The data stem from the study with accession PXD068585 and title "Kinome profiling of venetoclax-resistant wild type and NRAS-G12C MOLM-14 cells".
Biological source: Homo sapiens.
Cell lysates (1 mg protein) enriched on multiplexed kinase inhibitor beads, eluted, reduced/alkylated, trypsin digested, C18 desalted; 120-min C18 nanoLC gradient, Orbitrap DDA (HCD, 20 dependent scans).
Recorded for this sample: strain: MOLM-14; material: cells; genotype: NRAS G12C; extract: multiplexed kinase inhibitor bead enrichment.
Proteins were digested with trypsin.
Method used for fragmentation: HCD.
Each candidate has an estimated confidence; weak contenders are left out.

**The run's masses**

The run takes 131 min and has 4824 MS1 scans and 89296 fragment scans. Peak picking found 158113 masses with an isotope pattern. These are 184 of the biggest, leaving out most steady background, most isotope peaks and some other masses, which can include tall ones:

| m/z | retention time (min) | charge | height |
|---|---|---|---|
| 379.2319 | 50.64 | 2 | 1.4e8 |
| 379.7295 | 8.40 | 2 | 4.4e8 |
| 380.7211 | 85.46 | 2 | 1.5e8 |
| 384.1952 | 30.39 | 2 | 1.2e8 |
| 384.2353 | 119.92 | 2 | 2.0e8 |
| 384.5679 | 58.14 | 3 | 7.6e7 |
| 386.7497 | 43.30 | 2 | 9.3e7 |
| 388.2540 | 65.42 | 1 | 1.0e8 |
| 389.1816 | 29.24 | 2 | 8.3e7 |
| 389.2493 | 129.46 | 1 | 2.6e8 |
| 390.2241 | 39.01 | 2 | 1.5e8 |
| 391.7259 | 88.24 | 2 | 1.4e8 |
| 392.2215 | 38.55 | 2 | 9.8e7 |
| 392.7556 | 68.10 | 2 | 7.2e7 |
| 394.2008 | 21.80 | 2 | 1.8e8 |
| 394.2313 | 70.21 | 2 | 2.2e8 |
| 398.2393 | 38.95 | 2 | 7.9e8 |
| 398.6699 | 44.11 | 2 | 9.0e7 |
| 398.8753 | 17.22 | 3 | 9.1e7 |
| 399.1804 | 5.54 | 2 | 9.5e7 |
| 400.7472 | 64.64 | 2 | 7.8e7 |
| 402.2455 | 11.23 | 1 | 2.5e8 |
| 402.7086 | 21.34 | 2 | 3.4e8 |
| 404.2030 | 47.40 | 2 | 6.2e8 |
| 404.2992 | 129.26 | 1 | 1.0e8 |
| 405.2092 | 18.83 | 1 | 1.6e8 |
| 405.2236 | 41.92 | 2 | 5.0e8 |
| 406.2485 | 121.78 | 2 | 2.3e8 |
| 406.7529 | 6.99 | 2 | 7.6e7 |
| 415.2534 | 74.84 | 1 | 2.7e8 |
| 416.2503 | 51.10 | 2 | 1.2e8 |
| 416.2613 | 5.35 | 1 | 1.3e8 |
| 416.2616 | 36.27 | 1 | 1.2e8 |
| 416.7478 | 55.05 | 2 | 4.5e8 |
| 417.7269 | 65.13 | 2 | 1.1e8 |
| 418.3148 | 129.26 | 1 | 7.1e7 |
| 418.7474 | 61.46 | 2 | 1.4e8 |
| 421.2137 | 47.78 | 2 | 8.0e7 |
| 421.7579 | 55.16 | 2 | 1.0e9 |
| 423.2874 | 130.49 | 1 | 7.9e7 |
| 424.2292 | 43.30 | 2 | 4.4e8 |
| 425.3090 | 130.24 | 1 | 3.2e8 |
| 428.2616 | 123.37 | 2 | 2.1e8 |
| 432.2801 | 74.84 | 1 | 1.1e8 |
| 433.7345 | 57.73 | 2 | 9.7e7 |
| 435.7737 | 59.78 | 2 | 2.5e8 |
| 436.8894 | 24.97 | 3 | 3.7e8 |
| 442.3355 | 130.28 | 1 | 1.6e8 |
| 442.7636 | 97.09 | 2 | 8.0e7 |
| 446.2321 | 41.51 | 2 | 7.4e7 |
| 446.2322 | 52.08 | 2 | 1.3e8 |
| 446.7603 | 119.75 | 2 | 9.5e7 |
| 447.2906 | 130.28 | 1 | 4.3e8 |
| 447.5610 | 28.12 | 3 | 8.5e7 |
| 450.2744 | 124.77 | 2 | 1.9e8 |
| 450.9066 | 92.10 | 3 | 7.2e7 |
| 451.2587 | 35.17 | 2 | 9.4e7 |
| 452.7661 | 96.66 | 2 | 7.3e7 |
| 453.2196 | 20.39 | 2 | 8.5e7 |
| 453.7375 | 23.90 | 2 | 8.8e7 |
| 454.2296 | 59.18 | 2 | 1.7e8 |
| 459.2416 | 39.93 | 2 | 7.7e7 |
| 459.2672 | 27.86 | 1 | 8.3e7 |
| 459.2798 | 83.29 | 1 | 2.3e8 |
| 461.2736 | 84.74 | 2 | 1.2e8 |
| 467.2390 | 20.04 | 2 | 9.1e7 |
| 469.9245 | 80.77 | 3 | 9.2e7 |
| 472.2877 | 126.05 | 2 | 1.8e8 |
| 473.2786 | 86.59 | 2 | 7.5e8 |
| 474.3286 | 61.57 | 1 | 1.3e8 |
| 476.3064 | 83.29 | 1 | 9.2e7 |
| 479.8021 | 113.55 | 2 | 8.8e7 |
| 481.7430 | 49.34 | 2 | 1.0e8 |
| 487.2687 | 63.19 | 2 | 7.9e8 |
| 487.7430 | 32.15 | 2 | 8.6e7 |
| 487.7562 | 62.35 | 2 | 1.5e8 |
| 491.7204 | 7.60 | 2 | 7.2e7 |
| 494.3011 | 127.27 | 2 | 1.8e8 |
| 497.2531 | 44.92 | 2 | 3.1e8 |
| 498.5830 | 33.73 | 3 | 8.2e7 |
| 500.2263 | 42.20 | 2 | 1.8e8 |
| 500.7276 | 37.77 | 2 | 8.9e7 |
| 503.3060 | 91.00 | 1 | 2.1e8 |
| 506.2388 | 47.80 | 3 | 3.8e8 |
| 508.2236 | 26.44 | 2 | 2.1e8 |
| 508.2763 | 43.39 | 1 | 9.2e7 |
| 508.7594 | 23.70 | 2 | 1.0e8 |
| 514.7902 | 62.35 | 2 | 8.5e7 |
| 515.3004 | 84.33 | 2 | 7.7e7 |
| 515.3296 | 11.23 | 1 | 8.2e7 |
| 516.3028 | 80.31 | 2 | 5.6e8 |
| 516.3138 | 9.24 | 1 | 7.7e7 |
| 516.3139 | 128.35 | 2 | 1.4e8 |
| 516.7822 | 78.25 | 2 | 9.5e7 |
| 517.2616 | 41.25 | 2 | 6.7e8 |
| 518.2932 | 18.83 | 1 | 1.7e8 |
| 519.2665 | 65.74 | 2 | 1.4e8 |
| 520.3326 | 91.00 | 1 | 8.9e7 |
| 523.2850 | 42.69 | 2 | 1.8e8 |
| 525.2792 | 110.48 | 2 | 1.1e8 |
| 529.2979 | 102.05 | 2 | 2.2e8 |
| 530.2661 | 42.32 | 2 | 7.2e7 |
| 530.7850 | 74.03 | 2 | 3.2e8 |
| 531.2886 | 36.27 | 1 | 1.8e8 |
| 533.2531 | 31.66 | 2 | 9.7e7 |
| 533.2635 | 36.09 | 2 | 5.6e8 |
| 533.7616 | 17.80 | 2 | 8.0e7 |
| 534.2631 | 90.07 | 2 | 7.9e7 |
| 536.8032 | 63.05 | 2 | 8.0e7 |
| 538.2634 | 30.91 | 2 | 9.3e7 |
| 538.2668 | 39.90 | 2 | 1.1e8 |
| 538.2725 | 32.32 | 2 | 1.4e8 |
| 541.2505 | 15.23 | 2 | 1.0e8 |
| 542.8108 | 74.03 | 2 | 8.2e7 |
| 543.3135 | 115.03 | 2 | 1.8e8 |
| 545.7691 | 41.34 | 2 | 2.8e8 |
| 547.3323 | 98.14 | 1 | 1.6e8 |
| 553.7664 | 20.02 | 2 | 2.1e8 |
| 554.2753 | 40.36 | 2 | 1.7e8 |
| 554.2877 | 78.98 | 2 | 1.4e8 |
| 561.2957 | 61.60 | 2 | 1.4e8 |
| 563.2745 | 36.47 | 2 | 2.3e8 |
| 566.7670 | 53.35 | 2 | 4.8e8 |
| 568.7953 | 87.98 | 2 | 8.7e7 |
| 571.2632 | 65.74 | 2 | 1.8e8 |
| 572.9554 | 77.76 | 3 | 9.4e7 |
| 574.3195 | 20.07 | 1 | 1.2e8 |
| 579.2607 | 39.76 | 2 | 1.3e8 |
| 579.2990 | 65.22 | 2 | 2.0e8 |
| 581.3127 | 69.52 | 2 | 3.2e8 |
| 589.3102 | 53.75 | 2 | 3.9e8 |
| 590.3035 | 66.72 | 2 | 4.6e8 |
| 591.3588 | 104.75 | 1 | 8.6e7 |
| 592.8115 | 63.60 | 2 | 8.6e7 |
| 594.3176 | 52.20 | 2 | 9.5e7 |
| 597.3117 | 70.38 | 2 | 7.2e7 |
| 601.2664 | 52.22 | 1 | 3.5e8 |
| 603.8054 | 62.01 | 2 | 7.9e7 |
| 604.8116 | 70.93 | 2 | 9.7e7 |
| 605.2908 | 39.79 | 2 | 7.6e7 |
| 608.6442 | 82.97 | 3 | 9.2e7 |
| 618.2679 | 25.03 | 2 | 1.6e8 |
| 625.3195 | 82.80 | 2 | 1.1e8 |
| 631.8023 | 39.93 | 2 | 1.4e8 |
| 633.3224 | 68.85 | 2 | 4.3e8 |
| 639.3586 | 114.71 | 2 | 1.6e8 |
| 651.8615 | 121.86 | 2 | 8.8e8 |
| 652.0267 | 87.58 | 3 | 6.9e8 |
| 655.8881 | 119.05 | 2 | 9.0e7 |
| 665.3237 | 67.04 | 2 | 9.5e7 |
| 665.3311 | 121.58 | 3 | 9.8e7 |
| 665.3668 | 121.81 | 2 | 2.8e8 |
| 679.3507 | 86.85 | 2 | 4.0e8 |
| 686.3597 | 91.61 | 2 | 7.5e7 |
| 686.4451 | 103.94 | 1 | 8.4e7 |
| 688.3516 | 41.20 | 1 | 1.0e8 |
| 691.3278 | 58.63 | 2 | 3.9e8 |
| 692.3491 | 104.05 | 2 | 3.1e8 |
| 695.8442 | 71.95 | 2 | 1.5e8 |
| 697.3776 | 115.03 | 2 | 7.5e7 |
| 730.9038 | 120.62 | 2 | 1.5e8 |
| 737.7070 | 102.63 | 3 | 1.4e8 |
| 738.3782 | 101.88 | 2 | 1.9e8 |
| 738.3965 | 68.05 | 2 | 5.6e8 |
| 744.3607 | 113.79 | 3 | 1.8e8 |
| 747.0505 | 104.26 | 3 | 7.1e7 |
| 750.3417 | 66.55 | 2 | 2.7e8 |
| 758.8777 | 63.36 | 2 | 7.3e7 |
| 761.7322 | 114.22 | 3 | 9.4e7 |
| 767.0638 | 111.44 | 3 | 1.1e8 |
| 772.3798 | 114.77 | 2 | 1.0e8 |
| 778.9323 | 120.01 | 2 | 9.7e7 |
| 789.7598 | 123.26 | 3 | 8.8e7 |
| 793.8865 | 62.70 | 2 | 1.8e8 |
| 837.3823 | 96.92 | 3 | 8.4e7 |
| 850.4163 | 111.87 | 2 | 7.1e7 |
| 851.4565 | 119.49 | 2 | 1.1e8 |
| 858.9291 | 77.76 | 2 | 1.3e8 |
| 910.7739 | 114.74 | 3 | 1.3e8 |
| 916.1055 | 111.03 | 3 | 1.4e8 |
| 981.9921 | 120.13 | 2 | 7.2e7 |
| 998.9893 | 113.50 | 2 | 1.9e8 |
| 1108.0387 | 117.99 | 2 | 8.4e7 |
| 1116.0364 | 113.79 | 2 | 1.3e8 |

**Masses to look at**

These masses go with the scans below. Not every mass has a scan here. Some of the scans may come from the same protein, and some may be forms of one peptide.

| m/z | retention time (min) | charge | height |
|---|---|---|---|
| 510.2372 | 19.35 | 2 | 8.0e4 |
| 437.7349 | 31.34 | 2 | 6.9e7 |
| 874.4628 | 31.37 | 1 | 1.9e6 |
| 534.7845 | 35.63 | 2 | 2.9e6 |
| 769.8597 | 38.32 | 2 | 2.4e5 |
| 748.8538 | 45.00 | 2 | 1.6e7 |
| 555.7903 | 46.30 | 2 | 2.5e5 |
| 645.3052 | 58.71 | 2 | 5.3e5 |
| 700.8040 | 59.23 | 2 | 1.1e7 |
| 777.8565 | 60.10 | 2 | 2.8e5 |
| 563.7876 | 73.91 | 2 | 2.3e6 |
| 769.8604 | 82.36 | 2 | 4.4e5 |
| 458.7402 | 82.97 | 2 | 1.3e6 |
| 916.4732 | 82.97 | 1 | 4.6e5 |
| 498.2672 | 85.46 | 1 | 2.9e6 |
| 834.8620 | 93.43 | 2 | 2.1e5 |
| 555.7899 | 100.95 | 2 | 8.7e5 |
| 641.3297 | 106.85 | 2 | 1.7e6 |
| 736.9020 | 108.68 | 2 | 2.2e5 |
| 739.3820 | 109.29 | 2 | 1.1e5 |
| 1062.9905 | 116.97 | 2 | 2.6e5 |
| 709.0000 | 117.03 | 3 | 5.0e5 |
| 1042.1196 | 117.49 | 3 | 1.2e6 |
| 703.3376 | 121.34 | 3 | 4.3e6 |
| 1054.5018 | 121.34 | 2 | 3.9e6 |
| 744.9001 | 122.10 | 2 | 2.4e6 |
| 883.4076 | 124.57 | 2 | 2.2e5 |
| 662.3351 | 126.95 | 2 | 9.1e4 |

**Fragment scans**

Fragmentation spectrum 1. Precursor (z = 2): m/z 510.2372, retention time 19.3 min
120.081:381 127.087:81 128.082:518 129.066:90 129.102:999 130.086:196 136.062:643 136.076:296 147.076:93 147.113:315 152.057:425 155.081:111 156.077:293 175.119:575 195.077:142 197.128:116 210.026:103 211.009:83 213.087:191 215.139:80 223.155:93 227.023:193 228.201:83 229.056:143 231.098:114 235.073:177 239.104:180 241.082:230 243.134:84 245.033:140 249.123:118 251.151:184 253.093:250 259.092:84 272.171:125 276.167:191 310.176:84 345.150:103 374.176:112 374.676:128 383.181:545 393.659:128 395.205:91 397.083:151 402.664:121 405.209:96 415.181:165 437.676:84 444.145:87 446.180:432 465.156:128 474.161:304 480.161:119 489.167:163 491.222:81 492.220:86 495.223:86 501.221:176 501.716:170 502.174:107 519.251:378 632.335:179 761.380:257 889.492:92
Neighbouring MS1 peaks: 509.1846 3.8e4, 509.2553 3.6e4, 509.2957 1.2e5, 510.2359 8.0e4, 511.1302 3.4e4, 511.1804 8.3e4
Assignment: EEEINETR [99%]
Source protein: Lamin-B1 (LMNB1, P20700)
Marked peaks: 175.119 -> y1; 519.251 -> y4; 761.380 -> y6; 241.082 -> b2-H2O; 276.167 -> y2; 632.335 -> y5; 501.221 -> b4; 231.098 -> a2; 405.209 -> y3; 259.092 -> b2

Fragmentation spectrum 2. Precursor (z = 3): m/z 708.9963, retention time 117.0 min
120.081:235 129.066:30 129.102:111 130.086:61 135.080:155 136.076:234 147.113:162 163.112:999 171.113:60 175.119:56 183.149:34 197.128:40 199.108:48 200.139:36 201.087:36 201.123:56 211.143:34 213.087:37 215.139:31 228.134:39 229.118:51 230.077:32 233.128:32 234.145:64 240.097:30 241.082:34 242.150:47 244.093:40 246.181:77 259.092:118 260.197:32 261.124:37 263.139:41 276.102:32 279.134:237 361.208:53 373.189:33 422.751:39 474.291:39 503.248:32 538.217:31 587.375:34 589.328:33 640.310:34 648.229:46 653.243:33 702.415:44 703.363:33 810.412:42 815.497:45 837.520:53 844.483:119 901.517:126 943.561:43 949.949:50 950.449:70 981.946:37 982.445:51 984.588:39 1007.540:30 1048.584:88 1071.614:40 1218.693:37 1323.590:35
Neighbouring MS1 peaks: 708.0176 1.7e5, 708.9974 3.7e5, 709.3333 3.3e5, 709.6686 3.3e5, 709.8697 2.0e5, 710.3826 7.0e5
Assignment: DQM(ox)QQ(deam)QLNDYEQLLDVK [50%]; else DQM(ox)Q(deam)QQLNDYEQLLDVK [40%]
The fragments leave the site open.
Source protein: Lamin-B1 (LMNB1, P20700)
Marked peaks, assuming the first: 136.076 -> imm(Y); 147.113 -> y1; 844.483 -> y7; 129.102 -> y1-H2O; 246.181 -> y2; 130.086 -> y1-NH3; 361.208 -> y3; 648.229 -> b5; 244.093 -> b2; 474.291 -> y4; 587.375 -> y5; 1007.540 -> y8

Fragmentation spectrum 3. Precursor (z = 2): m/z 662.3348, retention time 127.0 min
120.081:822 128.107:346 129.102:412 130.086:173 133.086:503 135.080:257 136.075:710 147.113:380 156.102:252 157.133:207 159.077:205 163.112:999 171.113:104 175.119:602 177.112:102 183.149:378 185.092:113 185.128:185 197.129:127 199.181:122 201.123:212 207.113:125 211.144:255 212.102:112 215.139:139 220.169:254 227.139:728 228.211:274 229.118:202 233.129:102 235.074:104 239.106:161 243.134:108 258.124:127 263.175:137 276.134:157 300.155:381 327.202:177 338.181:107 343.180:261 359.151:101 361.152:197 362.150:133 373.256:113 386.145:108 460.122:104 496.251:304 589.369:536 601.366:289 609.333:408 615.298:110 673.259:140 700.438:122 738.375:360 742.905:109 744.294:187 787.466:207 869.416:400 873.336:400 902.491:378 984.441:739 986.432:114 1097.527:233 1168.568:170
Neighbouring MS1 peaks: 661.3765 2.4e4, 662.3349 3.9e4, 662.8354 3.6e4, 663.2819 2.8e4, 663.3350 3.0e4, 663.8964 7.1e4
Assignment: (ac)-LALDMEISAYR [85%]; else none of these [15%]
Source protein: Lamin-B1 (LMNB1, P20700)
Marked peaks: 984.441 -> y8; 227.139 -> b2; 136.075 -> imm(Y); 175.119 -> y1; 609.333 -> y5; 869.416 -> y7; 300.155 -> int ALD; 738.375 -> y6; 128.107 -> a1; 496.251 -> y4; 156.102 -> b1; 1097.527 -> y9; 1168.568 -> y10; 338.181 -> y2

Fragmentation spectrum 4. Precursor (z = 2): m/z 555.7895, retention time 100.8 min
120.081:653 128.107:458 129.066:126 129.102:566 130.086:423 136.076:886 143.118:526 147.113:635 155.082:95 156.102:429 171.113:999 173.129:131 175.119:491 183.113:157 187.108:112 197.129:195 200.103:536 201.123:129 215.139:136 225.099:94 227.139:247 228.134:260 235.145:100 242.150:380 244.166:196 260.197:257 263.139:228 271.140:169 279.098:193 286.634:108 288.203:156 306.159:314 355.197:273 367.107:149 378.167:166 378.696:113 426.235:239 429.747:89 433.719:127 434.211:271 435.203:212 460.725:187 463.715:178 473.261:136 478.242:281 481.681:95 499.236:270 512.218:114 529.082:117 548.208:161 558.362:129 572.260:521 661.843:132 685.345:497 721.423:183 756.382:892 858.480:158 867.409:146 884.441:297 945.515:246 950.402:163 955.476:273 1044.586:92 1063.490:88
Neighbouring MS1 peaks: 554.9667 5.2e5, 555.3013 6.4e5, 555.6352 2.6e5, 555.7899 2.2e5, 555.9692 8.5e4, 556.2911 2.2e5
Assignment: (ac)-LAQALHEMR [90%]
Source protein: Lamin-B1 (LMNB1, P20700)
Marked peaks: 756.382 -> y6; 572.260 -> y4; 685.345 -> y5; 175.119 -> y1; 128.107 -> a1; 156.102 -> b1; 306.159 -> y2; 884.441 -> y7; 478.242 -> y8++; 355.197 -> b3; 955.476 -> y8; 434.211 -> y7-NH3++; 227.139 -> b2; 426.235 -> b4; 435.203 -> y3; 271.140 -> int AQA; 867.409 -> y7-NH3; 433.719 -> y7-H2O++; 378.696 -> y6++; 286.634 -> y4++

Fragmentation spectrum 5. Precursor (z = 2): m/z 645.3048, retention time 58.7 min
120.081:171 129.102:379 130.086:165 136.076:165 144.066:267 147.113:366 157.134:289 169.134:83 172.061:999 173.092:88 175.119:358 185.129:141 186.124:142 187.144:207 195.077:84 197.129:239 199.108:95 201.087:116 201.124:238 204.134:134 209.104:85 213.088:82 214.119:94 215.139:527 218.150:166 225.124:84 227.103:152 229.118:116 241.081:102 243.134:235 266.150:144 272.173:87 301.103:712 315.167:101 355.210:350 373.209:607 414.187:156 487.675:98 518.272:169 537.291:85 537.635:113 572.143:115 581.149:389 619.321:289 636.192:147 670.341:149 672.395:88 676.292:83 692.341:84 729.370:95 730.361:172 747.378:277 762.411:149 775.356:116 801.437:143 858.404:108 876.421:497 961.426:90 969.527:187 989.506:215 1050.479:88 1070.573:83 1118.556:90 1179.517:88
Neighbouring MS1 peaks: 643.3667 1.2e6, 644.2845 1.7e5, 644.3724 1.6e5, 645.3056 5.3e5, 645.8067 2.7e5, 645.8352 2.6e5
Assignment: (ac)-EELEQTYHAK [90%]
Source protein: Lamin-B1 (LMNB1, P20700)
Marked peaks: 172.061 -> b1; 301.103 -> b2; 215.139 -> int EL-CO; 876.421 -> y7; 129.102 -> y1-H2O; 147.113 -> y1; 355.210 -> y3; 619.321 -> y5; 747.378 -> y6; 144.066 -> a1; 201.124 -> y2-NH3; 243.134 -> int EL; 989.506 -> y8; 518.272 -> y4; 218.150 -> y2; 136.076 -> imm(Y); 130.086 -> y1-NH3; 414.187 -> b3; 858.404 -> y7-H2O; 729.370 -> y6-H2O; 1118.556 -> y9; 209.104 -> int HA; 225.124 -> int EL-H2O

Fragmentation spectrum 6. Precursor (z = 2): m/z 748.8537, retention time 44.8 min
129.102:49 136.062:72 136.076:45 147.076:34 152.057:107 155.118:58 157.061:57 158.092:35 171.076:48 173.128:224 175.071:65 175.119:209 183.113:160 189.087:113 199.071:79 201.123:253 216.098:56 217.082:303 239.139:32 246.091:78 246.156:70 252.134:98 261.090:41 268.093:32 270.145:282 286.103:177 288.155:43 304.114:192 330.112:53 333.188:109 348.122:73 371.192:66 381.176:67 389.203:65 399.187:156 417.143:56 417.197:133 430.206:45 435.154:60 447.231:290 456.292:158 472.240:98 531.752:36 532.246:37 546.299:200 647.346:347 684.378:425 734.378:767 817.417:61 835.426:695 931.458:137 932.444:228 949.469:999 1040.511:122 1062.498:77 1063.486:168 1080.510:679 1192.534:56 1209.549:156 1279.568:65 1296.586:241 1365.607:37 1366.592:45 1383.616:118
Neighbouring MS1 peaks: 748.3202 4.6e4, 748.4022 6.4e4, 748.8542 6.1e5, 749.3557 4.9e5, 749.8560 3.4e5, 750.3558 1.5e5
Assignment: LSSEMNTSTVNSAR [99%]
Source protein: Lamin-B1 (LMNB1, P20700)
Marked peaks: 949.469 -> y9; 734.378 -> y7; 835.426 -> y8; 1080.510 -> y10; 647.346 -> y6; 217.082 -> int SE; 447.231 -> y4; 270.145 -> b3-H2O; 201.123 -> b2; 1296.586 -> y12; 932.444 -> y9-NH3; 173.128 -> a2; 175.119 -> y1; 546.299 -> y5; 304.114 -> int SSE; 286.103 -> int SSE-H2O; 1063.486 -> y10-NH3; 183.113 -> b2-H2O; 1209.549 -> y11; 399.187 -> b4-H2O; 931.458 -> y9-H2O; 417.197 -> b4; 1383.616 -> y13; 189.087 -> int TS; 333.188 -> y3; 199.071 -> int SE-H2O; 246.091 -> int MN; 1062.498 -> y10-H2O; 348.122 -> int SEM; 246.156 -> y2; 1279.568 -> y12-NH3; 175.071 -> int SS; 389.203 -> a4; 817.417 -> y8-H2O; 435.154 -> int SSEM; 157.061 -> int SS-H2O; 216.098 -> int NT; 1192.534 -> y11-NH3; 330.112 -> int SEM-H2O; 171.076 -> int TS-H2O; 430.206 -> y4-NH3; 1366.592 -> y13-NH3; 288.155 -> b3; 261.090 -> int EM; 532.246 -> y10-NH3++; 1365.607 -> y13-H2O; 531.752 -> y10-H2O++; 158.092 -> y1-NH3; 147.076 -> int SS-CO

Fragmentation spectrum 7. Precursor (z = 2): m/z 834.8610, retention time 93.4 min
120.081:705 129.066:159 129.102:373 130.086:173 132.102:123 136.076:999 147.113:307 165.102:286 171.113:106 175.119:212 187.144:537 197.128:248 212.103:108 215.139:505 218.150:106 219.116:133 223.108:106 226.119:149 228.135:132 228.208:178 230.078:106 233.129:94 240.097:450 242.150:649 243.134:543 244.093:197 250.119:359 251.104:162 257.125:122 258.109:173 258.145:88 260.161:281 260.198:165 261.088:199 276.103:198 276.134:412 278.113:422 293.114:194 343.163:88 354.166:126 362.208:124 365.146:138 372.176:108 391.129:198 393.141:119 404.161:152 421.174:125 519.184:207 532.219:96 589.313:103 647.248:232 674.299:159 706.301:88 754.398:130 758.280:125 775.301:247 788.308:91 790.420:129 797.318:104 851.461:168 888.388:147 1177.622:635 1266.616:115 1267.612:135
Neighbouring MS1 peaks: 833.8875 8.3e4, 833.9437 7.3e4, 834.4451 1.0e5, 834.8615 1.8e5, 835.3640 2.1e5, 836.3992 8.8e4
Assignment: DQM(ox)QQQLNDYEQL [99%]
Source protein: Lamin-B1 (LMNB1, P20700)
Marked peaks: 136.076 -> imm(Y); 242.150 -> y2-H2O; 243.134 -> y2-NH3; 260.161 -> y2; 775.301 -> b6; 647.248 -> b5; 519.184 -> b4; 391.129 -> b3; 244.093 -> b2; 404.161 -> int QM(ox)Q; 888.388 -> b7; 421.174 -> int YEQ; 758.280 -> b6-NH3; 132.102 -> y1; 393.141 -> int NDY; 372.176 -> y3-NH3; 532.219 -> int QM(ox)QQ; 343.163 -> int LND

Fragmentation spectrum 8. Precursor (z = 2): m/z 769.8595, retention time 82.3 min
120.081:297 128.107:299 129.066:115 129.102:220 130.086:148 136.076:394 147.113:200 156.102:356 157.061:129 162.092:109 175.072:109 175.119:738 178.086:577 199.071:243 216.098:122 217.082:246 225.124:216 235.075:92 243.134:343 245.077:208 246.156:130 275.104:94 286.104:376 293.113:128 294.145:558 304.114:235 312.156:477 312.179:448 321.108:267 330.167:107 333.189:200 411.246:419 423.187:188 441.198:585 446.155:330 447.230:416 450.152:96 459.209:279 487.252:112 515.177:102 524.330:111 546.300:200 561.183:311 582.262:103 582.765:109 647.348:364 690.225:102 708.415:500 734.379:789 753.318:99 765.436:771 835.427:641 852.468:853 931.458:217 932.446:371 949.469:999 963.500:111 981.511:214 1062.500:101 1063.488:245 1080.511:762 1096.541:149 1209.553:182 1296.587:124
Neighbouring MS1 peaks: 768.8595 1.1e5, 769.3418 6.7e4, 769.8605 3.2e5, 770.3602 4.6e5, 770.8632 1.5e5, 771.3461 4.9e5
Compared with scan 6, the neutral mass is about 42.01 Da heavier. The peaks in common include scan 6's y5, y6, y7, y8, y9, y10, y11 and y12. Shifted by that mass: scan 6's b2 to 243.134, b3 to 330.167, b4 to 459.209.
Assignment: (ac)-LSSEMNTSTVNSAR [90%]
Source protein: Lamin-B1 (LMNB1, P20700)
Marked peaks: 949.469 -> y9; 734.379 -> y7; 1080.511 -> y10; 175.119 -> y1; 835.427 -> y8; 441.198 -> b4-H2O; 312.156 -> b3-H2O; 447.230 -> y4; 286.104 -> int SSE-H2O; 932.446 -> y9-NH3; 647.348 -> y6; 156.102 -> b1; 243.134 -> b2; 128.107 -> a1; 459.209 -> b4; 217.082 -> int SE; 1063.488 -> y10-NH3; 199.071 -> int SE-H2O; 304.114 -> int SSE; 931.458 -> y9-H2O; 225.124 -> b2-H2O; 333.189 -> y3; 546.300 -> y5; 1209.553 -> y11; 246.156 -> y2; 157.061 -> int SS-H2O; 1296.587 -> y12; 216.098 -> int NT; 175.072 -> int SS; 330.167 -> b3; 1062.500 -> y10-H2O

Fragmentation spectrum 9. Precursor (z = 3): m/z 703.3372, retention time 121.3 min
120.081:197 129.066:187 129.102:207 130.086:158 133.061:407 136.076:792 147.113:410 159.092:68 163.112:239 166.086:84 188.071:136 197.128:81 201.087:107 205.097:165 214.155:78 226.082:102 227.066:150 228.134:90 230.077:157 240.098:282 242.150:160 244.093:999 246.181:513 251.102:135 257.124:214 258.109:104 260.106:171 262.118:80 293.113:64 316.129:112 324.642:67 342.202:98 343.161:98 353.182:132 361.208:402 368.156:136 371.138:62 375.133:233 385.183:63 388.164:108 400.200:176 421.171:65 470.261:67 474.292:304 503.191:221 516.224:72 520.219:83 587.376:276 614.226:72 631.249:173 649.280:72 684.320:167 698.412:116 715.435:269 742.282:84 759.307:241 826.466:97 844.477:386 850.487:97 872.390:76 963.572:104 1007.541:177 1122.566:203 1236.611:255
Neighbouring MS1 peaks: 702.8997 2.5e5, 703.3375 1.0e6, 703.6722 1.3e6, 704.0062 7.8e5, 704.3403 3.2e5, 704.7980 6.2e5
Assignment: DQMQQQLNDYEQLLDVK [99%]
Source protein: Lamin-B1 (LMNB1, P20700)
Marked peaks: 244.093 -> b2; 136.076 -> imm(Y); 246.181 -> y2; 147.113 -> y1; 361.208 -> y3; 844.477 -> y7; 474.292 -> y4; 240.098 -> int EQ-H2O; 587.376 -> y5; 715.435 -> y6; 1236.611 -> y10; 759.307 -> b6; 375.133 -> b3; 503.191 -> b4; 257.124 -> int QQ; 129.102 -> y1-H2O; 1122.566 -> y9; 1007.541 -> y8; 631.249 -> b5; 260.106 -> int QM; 242.150 -> int QL; 130.086 -> y1-NH3; 230.077 -> int ND; 227.066 -> b2-NH3; 698.412 -> y6-NH3; 388.164 -> int QMQ; 258.109 -> int EQ; 226.082 -> b2-H2O; 342.202 -> int LLD; 343.161 -> int LND; 826.466 -> y7-H2O; 228.134 -> int LN; 742.282 -> b6-NH3; 214.155 -> int QL-CO; 872.390 -> b7; 614.226 -> b5-NH3; 516.224 -> int QMQQ; 470.261 -> int QLLD; 421.171 -> int YEQ; 293.113 -> int YE; 385.183 -> int QQQ

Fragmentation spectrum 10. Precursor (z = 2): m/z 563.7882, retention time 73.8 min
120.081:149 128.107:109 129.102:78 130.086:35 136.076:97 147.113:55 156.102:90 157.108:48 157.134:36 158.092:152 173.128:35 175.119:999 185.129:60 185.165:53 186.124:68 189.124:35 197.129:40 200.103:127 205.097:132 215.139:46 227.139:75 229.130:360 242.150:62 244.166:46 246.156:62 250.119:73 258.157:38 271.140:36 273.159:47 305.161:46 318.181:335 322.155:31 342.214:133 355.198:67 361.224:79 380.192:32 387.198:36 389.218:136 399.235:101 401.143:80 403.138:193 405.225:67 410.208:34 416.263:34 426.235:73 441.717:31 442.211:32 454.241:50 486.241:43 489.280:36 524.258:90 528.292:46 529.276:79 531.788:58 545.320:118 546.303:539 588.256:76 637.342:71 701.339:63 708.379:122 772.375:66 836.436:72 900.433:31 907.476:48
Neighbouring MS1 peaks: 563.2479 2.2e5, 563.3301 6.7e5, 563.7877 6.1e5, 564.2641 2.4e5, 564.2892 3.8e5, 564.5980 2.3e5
Against scan 4, the neutral mass is about 16.00 Da heavier. The peaks in common include scan 4's b1, b2, b3, b4 and y1. Moved by the same mass: that scan's y2 to 322.155, y4 to 588.256, y5 to 701.339, y6 to 772.375, y7 to 900.433.
Assignment: (ac)-LAQALHEM(ox)R [90%]
Source protein: Lamin-B1 (LMNB1, P20700)
Marked peaks: 175.119 -> y1; 158.092 -> y1-NH3; 708.379 -> y6-CH4SO; 128.107 -> a1; 524.258 -> y4-CH4SO; 156.102 -> b1; 588.256 -> y4; 227.139 -> b2; 426.235 -> b4; 836.436 -> y7-CH4SO; 637.342 -> y5-CH4SO; 355.198 -> b3; 772.375 -> y6; 701.339 -> y5; 531.788 -> parent-CH4SO++; 454.241 -> y8-CH4SO++; 907.476 -> y8-CH4SO; 157.108 -> y1-H2O; 486.241 -> y8++; 258.157 -> y2-CH4SO; 387.198 -> y3-CH4SO; 271.140 -> int AQA; 380.192 -> int LHE; 442.211 -> y7-NH3++; 900.433 -> y7; 322.155 -> y2; 441.717 -> y7-H2O++

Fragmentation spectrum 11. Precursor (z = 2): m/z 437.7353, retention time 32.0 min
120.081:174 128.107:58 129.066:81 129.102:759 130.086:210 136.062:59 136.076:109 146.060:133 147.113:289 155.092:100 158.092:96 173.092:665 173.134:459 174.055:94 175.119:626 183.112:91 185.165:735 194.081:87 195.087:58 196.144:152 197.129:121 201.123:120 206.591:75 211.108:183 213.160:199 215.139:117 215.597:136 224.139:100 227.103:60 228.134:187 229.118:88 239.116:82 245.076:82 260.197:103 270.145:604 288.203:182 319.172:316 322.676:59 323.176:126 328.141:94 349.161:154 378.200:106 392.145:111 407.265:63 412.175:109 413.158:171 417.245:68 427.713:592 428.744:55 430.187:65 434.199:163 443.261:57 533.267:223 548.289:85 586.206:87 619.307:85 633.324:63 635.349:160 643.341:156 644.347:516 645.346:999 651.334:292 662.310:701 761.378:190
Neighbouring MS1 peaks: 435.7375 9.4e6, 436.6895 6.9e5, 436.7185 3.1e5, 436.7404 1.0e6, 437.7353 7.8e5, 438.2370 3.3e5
Assignment: LVEVDSGR [99%]
Source protein: Lamin-B1 (LMNB1, P20700)
Marked peaks: 185.165 -> a2; 662.310 -> y6; 175.119 -> y1; 319.172 -> y3; 533.267 -> y5; 213.160 -> b2; 761.378 -> y7; 434.199 -> y4; 158.092 -> y1-NH3

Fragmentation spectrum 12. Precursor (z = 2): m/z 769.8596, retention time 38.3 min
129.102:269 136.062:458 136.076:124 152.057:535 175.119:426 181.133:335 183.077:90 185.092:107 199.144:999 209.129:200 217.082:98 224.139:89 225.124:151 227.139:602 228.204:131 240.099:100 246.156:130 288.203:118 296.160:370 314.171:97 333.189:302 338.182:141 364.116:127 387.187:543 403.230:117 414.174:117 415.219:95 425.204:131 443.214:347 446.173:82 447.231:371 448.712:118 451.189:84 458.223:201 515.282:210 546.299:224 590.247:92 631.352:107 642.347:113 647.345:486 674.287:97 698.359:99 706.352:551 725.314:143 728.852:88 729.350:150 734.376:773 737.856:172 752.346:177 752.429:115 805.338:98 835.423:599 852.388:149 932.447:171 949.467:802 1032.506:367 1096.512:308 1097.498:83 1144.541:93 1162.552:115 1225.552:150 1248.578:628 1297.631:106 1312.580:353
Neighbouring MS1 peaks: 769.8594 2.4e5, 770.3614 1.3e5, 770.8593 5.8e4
Relative to scan 6, the neutral mass is about 42.01 Da heavier. Recurring here: that scan's y2, y3, y4, y5, y6, y7, y8 and y9.
Assignment: (+26)-LSSEM(ox)NTSTVNSAR [85%]; else none of these [15%]
Source protein: Lamin-B1 (LMNB1, P20700)
Marked peaks: 199.144 -> a2; 949.467 -> y9; 734.376 -> y7; 1248.578 -> y12-CH4SO; 227.139 -> b2; 835.423 -> y8; 647.345 -> y6; 175.119 -> y1; 447.231 -> y4; 296.160 -> b3-H2O; 1032.506 -> y10-CH4SO; 1312.580 -> y12; 443.214 -> b4; 1096.512 -> y10; 333.189 -> y3; 546.299 -> y5; 209.129 -> b2-H2O; 737.856 -> parent-CH4SO++; 932.447 -> y9-NH3; 1225.552 -> y11; 425.204 -> b4-H2O; 246.156 -> y2; 364.116 -> int SEM(ox); 805.338 -> b7; 217.082 -> int SE; 314.171 -> b3; 415.219 -> a4; 590.247 -> b5

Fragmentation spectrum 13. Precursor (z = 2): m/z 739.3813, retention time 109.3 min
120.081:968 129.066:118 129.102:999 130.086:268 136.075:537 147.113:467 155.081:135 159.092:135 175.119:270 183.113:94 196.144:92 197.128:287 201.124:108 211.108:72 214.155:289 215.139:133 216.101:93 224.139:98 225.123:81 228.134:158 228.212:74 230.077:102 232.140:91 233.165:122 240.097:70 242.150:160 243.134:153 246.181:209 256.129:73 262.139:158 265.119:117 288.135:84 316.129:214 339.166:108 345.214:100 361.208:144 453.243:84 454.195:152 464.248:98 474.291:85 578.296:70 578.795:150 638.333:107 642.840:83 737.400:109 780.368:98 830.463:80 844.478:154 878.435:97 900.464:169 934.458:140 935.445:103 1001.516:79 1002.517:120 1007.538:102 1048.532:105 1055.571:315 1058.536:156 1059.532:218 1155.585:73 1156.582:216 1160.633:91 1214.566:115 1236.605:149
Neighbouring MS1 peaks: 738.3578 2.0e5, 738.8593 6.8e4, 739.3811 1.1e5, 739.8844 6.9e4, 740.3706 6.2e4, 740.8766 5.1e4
Compared with scan 9, this peptide measures about 630.24 Da lighter. Recurring here: that scan's y1, y2, y3, y4, y7, y8 and y10. Moved by the same mass: that scan's b7 to 242.150 (b2 here).
Assignment: QLNDYEQLLDVK [99%]
Source protein: Lamin-B1 (LMNB1, P20700)
Marked peaks: 129.102 -> y1-H2O; 136.075 -> imm(Y); 147.113 -> y1; 214.155 -> a2; 130.086 -> y1-NH3; 246.181 -> y2; 242.150 -> b2; 844.478 -> y7; 454.195 -> b4-NH3; 1236.605 -> y10; 361.208 -> y3; 1214.566 -> b10-H2O; 339.166 -> b3-NH3; 1007.538 -> y8; 224.139 -> b2-H2O; 474.291 -> y4; 225.123 -> b2-NH3

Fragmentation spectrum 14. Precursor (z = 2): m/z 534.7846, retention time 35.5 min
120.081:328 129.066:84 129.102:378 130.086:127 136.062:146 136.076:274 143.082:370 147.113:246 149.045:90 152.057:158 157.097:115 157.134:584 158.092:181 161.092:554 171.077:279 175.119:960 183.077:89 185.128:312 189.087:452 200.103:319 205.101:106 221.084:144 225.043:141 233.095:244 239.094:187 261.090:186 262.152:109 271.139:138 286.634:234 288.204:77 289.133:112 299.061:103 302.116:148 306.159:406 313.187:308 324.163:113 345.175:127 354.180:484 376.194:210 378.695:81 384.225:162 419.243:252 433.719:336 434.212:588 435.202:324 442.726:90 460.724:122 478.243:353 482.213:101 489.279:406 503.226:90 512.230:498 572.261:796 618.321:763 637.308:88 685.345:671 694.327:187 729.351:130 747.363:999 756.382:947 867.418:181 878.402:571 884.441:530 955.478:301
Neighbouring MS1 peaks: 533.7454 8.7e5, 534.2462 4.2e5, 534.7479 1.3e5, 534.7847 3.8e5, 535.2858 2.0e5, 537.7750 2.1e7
Compared with scan 4, this peptide measures about 42.01 Da lighter. Recurring here: scan 4's y4, y4++, y5, y6, y6++, y7, y8 and y8++. Shifted by that mass: that scan's b2 to 185.128, b3 to 313.187, b4 to 384.225.
Assignment: LAQALHEMR [99%]
Source protein: Lamin-B1 (LMNB1, P20700)
Marked peaks: 175.119 -> y1; 756.382 -> y6; 572.261 -> y4; 685.345 -> y5; 434.212 -> y7-NH3++; 157.134 -> a2; 884.441 -> y7; 306.159 -> y2; 478.243 -> y8++; 433.719 -> y7-H2O++; 435.202 -> y3; 200.103 -> int AQ; 185.128 -> b2; 313.187 -> b3; 955.478 -> y8; 233.095 -> int EM-CO; 286.634 -> y4++; 261.090 -> int EM; 158.092 -> y1-NH3; 867.418 -> y7-NH3; 384.225 -> b4; 271.139 -> int AQA; 289.133 -> y2-NH3; 442.726 -> y7++; 378.695 -> y6++

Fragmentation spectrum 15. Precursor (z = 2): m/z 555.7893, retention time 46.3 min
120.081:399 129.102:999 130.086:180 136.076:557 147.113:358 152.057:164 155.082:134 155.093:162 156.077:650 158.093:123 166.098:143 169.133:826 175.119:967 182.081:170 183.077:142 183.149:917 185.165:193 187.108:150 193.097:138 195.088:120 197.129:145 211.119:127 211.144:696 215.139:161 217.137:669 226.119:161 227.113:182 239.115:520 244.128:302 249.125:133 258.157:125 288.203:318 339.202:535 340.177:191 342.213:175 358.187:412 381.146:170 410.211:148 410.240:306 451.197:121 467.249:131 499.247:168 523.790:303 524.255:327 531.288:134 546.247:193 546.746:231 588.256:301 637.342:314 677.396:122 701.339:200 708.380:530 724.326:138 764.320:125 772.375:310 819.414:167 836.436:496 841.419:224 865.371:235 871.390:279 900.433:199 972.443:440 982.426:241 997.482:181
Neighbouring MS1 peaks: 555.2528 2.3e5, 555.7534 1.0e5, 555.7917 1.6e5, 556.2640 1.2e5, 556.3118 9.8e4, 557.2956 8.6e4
Assignment: unidentified

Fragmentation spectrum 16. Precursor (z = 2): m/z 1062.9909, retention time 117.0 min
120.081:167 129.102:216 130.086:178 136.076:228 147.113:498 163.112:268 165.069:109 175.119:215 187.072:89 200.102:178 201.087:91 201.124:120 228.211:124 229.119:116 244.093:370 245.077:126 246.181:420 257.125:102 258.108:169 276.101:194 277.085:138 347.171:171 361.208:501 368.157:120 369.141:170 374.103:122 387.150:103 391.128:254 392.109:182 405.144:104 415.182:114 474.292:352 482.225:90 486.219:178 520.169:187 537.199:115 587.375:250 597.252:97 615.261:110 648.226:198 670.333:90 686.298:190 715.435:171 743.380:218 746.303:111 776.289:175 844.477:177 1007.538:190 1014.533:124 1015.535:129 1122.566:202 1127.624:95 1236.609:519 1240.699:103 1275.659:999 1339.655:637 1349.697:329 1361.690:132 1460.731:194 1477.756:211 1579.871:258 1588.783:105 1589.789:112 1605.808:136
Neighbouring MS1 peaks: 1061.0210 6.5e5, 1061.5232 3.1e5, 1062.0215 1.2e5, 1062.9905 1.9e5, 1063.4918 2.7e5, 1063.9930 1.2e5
Assignment: DQM(ox)Q(deam)QQLNDYEQLLDVK [50%]; else DQ(deam)M(ox)QQQLNDYEQLLDVK [50%]
The fragments leave the site open.
Source protein: Lamin-B1 (LMNB1, P20700)
Marked peaks, assuming the first: 1236.609 -> y10; 361.208 -> y3; 147.113 -> y1; 246.181 -> y2; 244.093 -> b2; 474.292 -> y4; 1349.697 -> y11; 391.128 -> b3; 587.375 -> y5; 136.076 -> imm(Y); 129.102 -> y1-H2O; 1477.756 -> y12; 1122.566 -> y9; 648.226 -> b5; 276.101 -> int QM(ox); 1460.731 -> y12-NH3; 1007.538 -> y8; 520.169 -> b4; 130.086 -> y1-NH3; 844.477 -> y7; 776.289 -> b6; 715.435 -> y6; 258.108 -> int Q(deam)Q; 277.085 -> int M(ox)Q(deam); 1605.808 -> y13; 374.103 -> b3-NH3; 201.124 -> int LD-CO; 229.119 -> int LD; 1589.789 -> y13-NH3 iso1; 1588.783 -> y13-NH3; 405.144 -> int QM(ox)Q(deam); 257.125 -> int QQ

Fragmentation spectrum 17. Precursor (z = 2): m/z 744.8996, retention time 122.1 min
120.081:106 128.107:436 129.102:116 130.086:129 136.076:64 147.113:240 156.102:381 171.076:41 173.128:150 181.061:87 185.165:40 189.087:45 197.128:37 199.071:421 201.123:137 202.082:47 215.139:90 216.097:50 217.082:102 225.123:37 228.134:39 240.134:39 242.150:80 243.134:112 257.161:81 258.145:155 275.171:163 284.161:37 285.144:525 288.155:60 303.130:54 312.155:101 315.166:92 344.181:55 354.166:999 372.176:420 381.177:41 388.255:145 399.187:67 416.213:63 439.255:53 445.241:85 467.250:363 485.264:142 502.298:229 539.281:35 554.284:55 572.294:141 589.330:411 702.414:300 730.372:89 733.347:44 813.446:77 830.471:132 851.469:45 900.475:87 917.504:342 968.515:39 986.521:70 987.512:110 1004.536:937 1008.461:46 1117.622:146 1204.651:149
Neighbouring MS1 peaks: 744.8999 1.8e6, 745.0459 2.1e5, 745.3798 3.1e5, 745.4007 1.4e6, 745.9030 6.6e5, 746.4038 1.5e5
Assignment: (ac)-IESLSSQLSNLQK [90%]
Source protein: Lamin-B1 (LMNB1, P20700)
Marked peaks: 354.166 -> b3-H2O; 1004.536 -> y9; 285.144 -> b2; 128.107 -> a1; 199.071 -> int ES-H2O; 372.176 -> b3; 589.330 -> y5; 156.102 -> b1; 467.250 -> b4-H2O; 917.504 -> y8; 702.414 -> y6; 147.113 -> y1; 502.298 -> y4; 275.171 -> y2; 258.145 -> y2-NH3; 173.128 -> int SL-CO; 1204.651 -> y11; 1117.622 -> y10; 388.255 -> y3; 485.264 -> b4; 572.294 -> b5; 201.123 -> int SL; 830.471 -> y7; 130.086 -> y1-NH3; 129.102 -> y1-H2O; 217.082 -> int ES; 315.166 -> int LSN; 900.475 -> b8; 257.161 -> y2-H2O; 242.150 -> int QL; 813.446 -> y7-NH3; 986.521 -> y9-H2O; 416.213 -> int LSSQ; 288.155 -> int SLS; 554.284 -> b5-H2O; 344.181 -> a3; 303.130 -> int SSQ; 216.097 -> int SQ; 202.082 -> int SN; 189.087 -> int ES-CO; 228.134 -> int NL

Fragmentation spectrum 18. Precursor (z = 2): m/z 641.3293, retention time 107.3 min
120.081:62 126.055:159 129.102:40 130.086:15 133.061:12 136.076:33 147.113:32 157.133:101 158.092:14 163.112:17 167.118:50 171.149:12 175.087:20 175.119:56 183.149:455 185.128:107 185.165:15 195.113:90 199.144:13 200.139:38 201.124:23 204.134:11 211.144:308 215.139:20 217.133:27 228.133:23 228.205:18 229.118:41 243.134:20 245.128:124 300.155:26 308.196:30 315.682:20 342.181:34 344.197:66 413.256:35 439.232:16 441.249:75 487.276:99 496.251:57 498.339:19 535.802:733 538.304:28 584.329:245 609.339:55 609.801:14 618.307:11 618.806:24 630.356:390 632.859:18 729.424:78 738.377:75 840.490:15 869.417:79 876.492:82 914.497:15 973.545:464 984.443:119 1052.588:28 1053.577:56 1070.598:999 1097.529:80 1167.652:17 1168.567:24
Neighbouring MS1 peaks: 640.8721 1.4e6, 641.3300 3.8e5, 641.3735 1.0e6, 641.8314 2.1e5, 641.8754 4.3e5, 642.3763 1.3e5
Relative to scan 3, the neutral mass is about 42.01 Da lighter. Shared peaks include that scan's y1, y4, y5, y6, y7, y8, y9 and y10. Moved by the same mass: that scan's b2 to 185.128.
Assignment: LALDMEISAYR [90%]
Source protein: Lamin-B1 (LMNB1, P20700)
Marked peaks: 984.443 -> y8; 185.128 -> b2; 157.133 -> a2; 1097.529 -> y9; 869.417 -> y7; 738.377 -> y6; 496.251 -> y4; 175.119 -> y1; 609.339 -> y5; 167.118 -> b2-H2O; 136.076 -> imm(Y); 1168.567 -> y10; 158.092 -> y1-NH3
Likely also present: LPPPFVPTLSGR (2+, m/z 640.87): 211.144 -> b2; 308.196 -> b3; 630.356 -> y6; 729.424 -> y7; 876.492 -> y8; 973.545 -> y9; 1070.598 -> y10; 1167.652 -> y11

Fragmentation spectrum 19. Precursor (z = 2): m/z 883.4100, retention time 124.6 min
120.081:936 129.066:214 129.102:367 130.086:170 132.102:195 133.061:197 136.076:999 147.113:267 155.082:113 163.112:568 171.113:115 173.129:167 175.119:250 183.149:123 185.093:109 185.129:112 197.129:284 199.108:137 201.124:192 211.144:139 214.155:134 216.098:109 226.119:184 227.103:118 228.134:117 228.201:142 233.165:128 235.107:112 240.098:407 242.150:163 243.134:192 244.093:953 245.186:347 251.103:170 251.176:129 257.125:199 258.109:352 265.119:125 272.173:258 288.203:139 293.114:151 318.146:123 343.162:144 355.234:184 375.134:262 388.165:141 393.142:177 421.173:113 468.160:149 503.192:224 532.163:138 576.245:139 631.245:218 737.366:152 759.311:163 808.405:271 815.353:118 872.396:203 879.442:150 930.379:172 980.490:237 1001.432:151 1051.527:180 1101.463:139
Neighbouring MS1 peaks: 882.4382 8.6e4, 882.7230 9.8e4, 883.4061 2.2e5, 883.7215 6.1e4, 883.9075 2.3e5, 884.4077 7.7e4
Against scan 9, this peptide measures about 342.18 Da lighter. The peaks in common include that scan's b2, b3, b4, b5, b6 and b7. Shifted by that mass: scan 9's y4 to 132.102 (y1 here), y5 to 245.186 (y2 here).
Assignment: DQMQQQLNDYEQLL [99%]
Source protein: Lamin-B1 (LMNB1, P20700)
Marked peaks: 136.076 -> imm(Y); 244.093 -> b2; 245.186 -> y2; 375.134 -> b3; 503.192 -> b4; 631.245 -> b5; 872.396 -> b7; 132.102 -> y1; 355.234 -> y3-H2O; 393.142 -> int NDY; 759.311 -> b6; 343.162 -> int LND; 388.165 -> int QMQ; 1101.463 -> b9; 421.173 -> int YEQ; 216.098 -> a2

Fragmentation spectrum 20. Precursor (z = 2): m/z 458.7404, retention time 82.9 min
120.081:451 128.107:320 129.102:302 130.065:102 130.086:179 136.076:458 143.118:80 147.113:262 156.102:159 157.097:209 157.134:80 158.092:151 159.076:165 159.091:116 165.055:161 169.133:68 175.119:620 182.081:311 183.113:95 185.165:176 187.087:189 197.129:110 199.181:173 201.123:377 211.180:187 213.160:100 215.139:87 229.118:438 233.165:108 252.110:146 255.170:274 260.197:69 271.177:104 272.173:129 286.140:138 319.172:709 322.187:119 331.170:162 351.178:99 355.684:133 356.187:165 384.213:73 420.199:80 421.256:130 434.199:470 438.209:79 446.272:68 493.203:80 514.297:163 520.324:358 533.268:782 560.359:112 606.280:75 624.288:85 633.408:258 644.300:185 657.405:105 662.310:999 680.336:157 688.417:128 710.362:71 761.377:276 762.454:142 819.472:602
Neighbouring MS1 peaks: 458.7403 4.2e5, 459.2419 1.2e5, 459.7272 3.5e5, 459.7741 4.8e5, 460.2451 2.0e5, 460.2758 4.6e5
Compared with scan 11, the neutral mass is about 42.01 Da heavier. The peaks in common include scan 11's y1, y3, y4, y5, y6 and y7. Moved by the same mass: that scan's b2 to 255.170.
Assignment: (ac)-LVEVDSGR [90%]
Source protein: Lamin-B1 (LMNB1, P20700)
Marked peaks: 662.310 -> y6; 533.268 -> y5; 319.172 -> y3; 175.119 -> y1; 434.199 -> y4; 128.107 -> a1; 761.377 -> y7; 255.170 -> b2; 644.300 -> y6-H2O; 156.102 -> b1; 158.092 -> y1-NH3; 384.213 -> b3

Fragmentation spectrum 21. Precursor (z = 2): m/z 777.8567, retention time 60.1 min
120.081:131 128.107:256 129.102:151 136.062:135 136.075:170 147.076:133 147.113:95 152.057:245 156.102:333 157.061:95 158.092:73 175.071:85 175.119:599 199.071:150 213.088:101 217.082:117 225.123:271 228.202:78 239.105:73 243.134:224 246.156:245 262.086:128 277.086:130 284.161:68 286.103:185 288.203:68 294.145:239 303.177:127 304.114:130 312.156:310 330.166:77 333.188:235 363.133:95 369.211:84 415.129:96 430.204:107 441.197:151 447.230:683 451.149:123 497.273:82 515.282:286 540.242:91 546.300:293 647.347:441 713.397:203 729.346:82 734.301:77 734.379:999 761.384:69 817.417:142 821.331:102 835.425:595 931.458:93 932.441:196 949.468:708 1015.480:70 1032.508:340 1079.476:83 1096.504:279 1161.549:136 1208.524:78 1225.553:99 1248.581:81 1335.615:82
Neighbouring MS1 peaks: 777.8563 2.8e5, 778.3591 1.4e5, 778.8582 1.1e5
Against scan 8, the neutral mass is about 15.99 Da heavier. Shared peaks include scan 8's y2, y3, y4, y5, y6, y7, y8 and y9. Moved by the same mass: scan 8's y10 to 1096.504, y11 to 1225.553.
Assignment: (ac)-LSSEM(ox)NTSTVNSAR [90%]
Source protein: Lamin-B1 (LMNB1, P20700)
Marked peaks: 734.379 -> y7; 949.468 -> y9; 447.230 -> y4; 175.119 -> y1; 835.425 -> y8; 647.347 -> y6; 1032.508 -> y10-CH4SO; 156.102 -> b1; 312.156 -> b3-H2O; 546.300 -> y5; 1096.504 -> y10; 225.123 -> b2-H2O; 128.107 -> a1; 246.156 -> y2; 333.188 -> y3; 243.134 -> b2; 932.441 -> y9-NH3; 286.103 -> int SSE-H2O; 441.197 -> b4-H2O; 199.071 -> int SE-H2O; 817.417 -> y8-H2O; 1161.549 -> y11-CH4SO; 147.076 -> int SS-CO; 277.086 -> int EM(ox); 304.114 -> int SSE; 262.086 -> int M(ox)N; 451.149 -> int SSEM(ox); 217.082 -> int SE; 430.204 -> y4-NH3; 821.331 -> b7; 1225.553 -> y11; 157.061 -> int SS-H2O; 363.133 -> int M(ox)NT; 931.458 -> y9-H2O; 540.242 -> y10-NH3++; 175.071 -> int SS; 1079.476 -> y10-NH3; 1335.615 -> y13-CH4SO; 1248.581 -> y12-CH4SO; 1208.524 -> y11-NH3; 330.166 -> b3; 158.092 -> y1-NH3

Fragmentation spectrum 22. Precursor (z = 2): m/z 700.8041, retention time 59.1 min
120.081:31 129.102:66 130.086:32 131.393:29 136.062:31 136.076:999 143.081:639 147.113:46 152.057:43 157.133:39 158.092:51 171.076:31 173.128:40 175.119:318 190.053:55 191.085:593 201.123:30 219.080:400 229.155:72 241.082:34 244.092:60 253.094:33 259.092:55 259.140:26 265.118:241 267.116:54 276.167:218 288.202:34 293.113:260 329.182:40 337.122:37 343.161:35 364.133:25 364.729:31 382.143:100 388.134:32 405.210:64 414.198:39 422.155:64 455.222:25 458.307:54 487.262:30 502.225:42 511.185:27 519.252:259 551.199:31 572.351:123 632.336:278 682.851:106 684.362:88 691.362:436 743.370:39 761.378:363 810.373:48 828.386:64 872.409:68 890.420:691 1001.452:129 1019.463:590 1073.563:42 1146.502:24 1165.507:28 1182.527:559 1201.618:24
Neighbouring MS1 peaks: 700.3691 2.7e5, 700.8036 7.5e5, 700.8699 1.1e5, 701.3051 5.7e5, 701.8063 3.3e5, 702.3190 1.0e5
Compared with scan 1, the neutral mass is about 381.13 Da heavier. Recurring here: that scan's y1, y2, y3, y4, y5 and y6.
Assignment: SMYEEEINETR [99%]
Source protein: Lamin-B1 (LMNB1, P20700)
Marked peaks: 136.076 -> imm(Y); 890.420 -> y7; 191.085 -> a2; 1019.463 -> y8; 1182.527 -> y9; 219.080 -> b2; 761.378 -> y6; 175.119 -> y1; 632.336 -> y5; 293.113 -> int YE; 519.252 -> y4; 265.118 -> int YE-CO; 276.167 -> y2; 1001.452 -> y8-H2O; 382.143 -> b3; 872.409 -> y7-H2O; 405.210 -> y3; 422.155 -> int YEE; 244.092 -> int NE; 259.092 -> int EE; 158.092 -> y1-NH3; 502.225 -> y4-NH3; 743.370 -> y6-H2O; 241.082 -> int EE-H2O; 388.134 -> int EEE; 551.199 -> int YEEE; 1165.507 -> y9-NH3; 511.185 -> b4; 259.140 -> y2-NH3; 364.133 -> b3-H2O

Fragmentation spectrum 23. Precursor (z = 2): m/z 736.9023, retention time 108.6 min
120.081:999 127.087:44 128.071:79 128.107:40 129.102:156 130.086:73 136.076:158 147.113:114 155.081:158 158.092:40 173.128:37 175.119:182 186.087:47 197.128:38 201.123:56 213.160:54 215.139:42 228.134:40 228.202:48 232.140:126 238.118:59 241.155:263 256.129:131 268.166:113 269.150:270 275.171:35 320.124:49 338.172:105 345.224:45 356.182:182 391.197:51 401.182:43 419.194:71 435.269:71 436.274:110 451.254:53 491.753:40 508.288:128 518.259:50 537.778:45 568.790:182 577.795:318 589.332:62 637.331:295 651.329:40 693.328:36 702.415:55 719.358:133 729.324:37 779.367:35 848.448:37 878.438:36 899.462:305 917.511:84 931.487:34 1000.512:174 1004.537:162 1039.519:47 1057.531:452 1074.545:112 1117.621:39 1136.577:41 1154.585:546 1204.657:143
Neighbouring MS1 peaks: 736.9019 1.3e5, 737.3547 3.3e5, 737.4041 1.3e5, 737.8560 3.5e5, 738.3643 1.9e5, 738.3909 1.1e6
Against scan 17, this peptide measures about 15.99 Da lighter. The peaks in common include scan 17's y1, y2, y5, y6, y8, y9, y10 and y11. Shifted by that mass: scan 17's b2 to 269.150, b3 to 356.182.
Assignment: (+26)-IESLSSQLSNLQK [85%]; else none of these [15%]
Source protein: Lamin-B1 (LMNB1, P20700)
Marked peaks: 269.150 -> b2; 241.155 -> a2; 356.182 -> b3; 1004.537 -> y9; 129.102 -> y1-H2O; 1204.657 -> y11; 147.113 -> y1; 338.172 -> b3-H2O; 917.511 -> y8; 130.086 -> y1-NH3; 589.332 -> y5; 702.415 -> y6; 451.254 -> b4-H2O; 1117.621 -> y10; 275.171 -> y2

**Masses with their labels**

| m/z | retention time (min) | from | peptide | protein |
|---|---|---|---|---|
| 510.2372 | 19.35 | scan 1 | EEEINETR | LMNB1 |
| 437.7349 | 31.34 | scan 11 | LVEVDSGR | LMNB1 |
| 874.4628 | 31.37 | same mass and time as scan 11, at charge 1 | LVEVDSGR | LMNB1 |
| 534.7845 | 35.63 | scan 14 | LAQALHEMR | LMNB1 |
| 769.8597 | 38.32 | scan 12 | (+26)-LSSEM(ox)NTSTVNSAR | LMNB1 |
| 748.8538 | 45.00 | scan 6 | LSSEMNTSTVNSAR | LMNB1 |
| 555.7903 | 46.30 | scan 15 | unknown | - |
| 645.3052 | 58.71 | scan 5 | (ac)-EELEQTYHAK | LMNB1 |
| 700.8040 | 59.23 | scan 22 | SMYEEEINETR | LMNB1 |
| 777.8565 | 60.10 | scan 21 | (ac)-LSSEM(ox)NTSTVNSAR | LMNB1 |
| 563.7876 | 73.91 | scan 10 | (ac)-LAQALHEM(ox)R | LMNB1 |
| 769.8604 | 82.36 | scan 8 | (ac)-LSSEMNTSTVNSAR | LMNB1 |
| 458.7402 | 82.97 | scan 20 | (ac)-LVEVDSGR | LMNB1 |
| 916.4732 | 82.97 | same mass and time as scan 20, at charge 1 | (ac)-LVEVDSGR | LMNB1 |
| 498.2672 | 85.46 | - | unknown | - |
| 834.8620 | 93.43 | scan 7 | DQM(ox)QQQLNDYEQL | LMNB1 |
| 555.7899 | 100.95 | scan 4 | (ac)-LAQALHEMR | LMNB1 |
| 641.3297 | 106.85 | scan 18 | LALDMEISAYR | LMNB1 |
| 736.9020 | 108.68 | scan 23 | (+26)-IESLSSQLSNLQK | LMNB1 |
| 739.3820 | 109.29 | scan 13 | QLNDYEQLLDVK | LMNB1 |
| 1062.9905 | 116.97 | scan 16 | DQM(ox)Q(deam)QQLNDYEQLLDVK (site uncertain) | LMNB1 |
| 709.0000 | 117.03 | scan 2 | DQM(ox)QQ(deam)QLNDYEQLLDVK (site uncertain) | LMNB1 |
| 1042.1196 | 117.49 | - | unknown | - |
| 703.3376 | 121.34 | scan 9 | DQMQQQLNDYEQLLDVK | LMNB1 |
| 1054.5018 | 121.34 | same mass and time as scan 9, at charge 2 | DQMQQQLNDYEQLLDVK | LMNB1 |
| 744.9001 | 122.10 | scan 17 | (ac)-IESLSSQLSNLQK | LMNB1 |
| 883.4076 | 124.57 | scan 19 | DQMQQQLNDYEQLL | LMNB1 |
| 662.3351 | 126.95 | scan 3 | (ac)-LALDMEISAYR | LMNB1 |

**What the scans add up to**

- Scans 1, 2, 3, 4, 5, 6, 7, 8, 9, 10, 11, 12, 13, 14, 16, 17, 18, 19, 20, 21, 22 and 23: 12 peptides of Lamin-B1 (LMNB1, P20700). These scans cover residues 210-220, 227-234, 242-250, 262-271, 277-290, 300-312 and 351-378 of its 586 residues.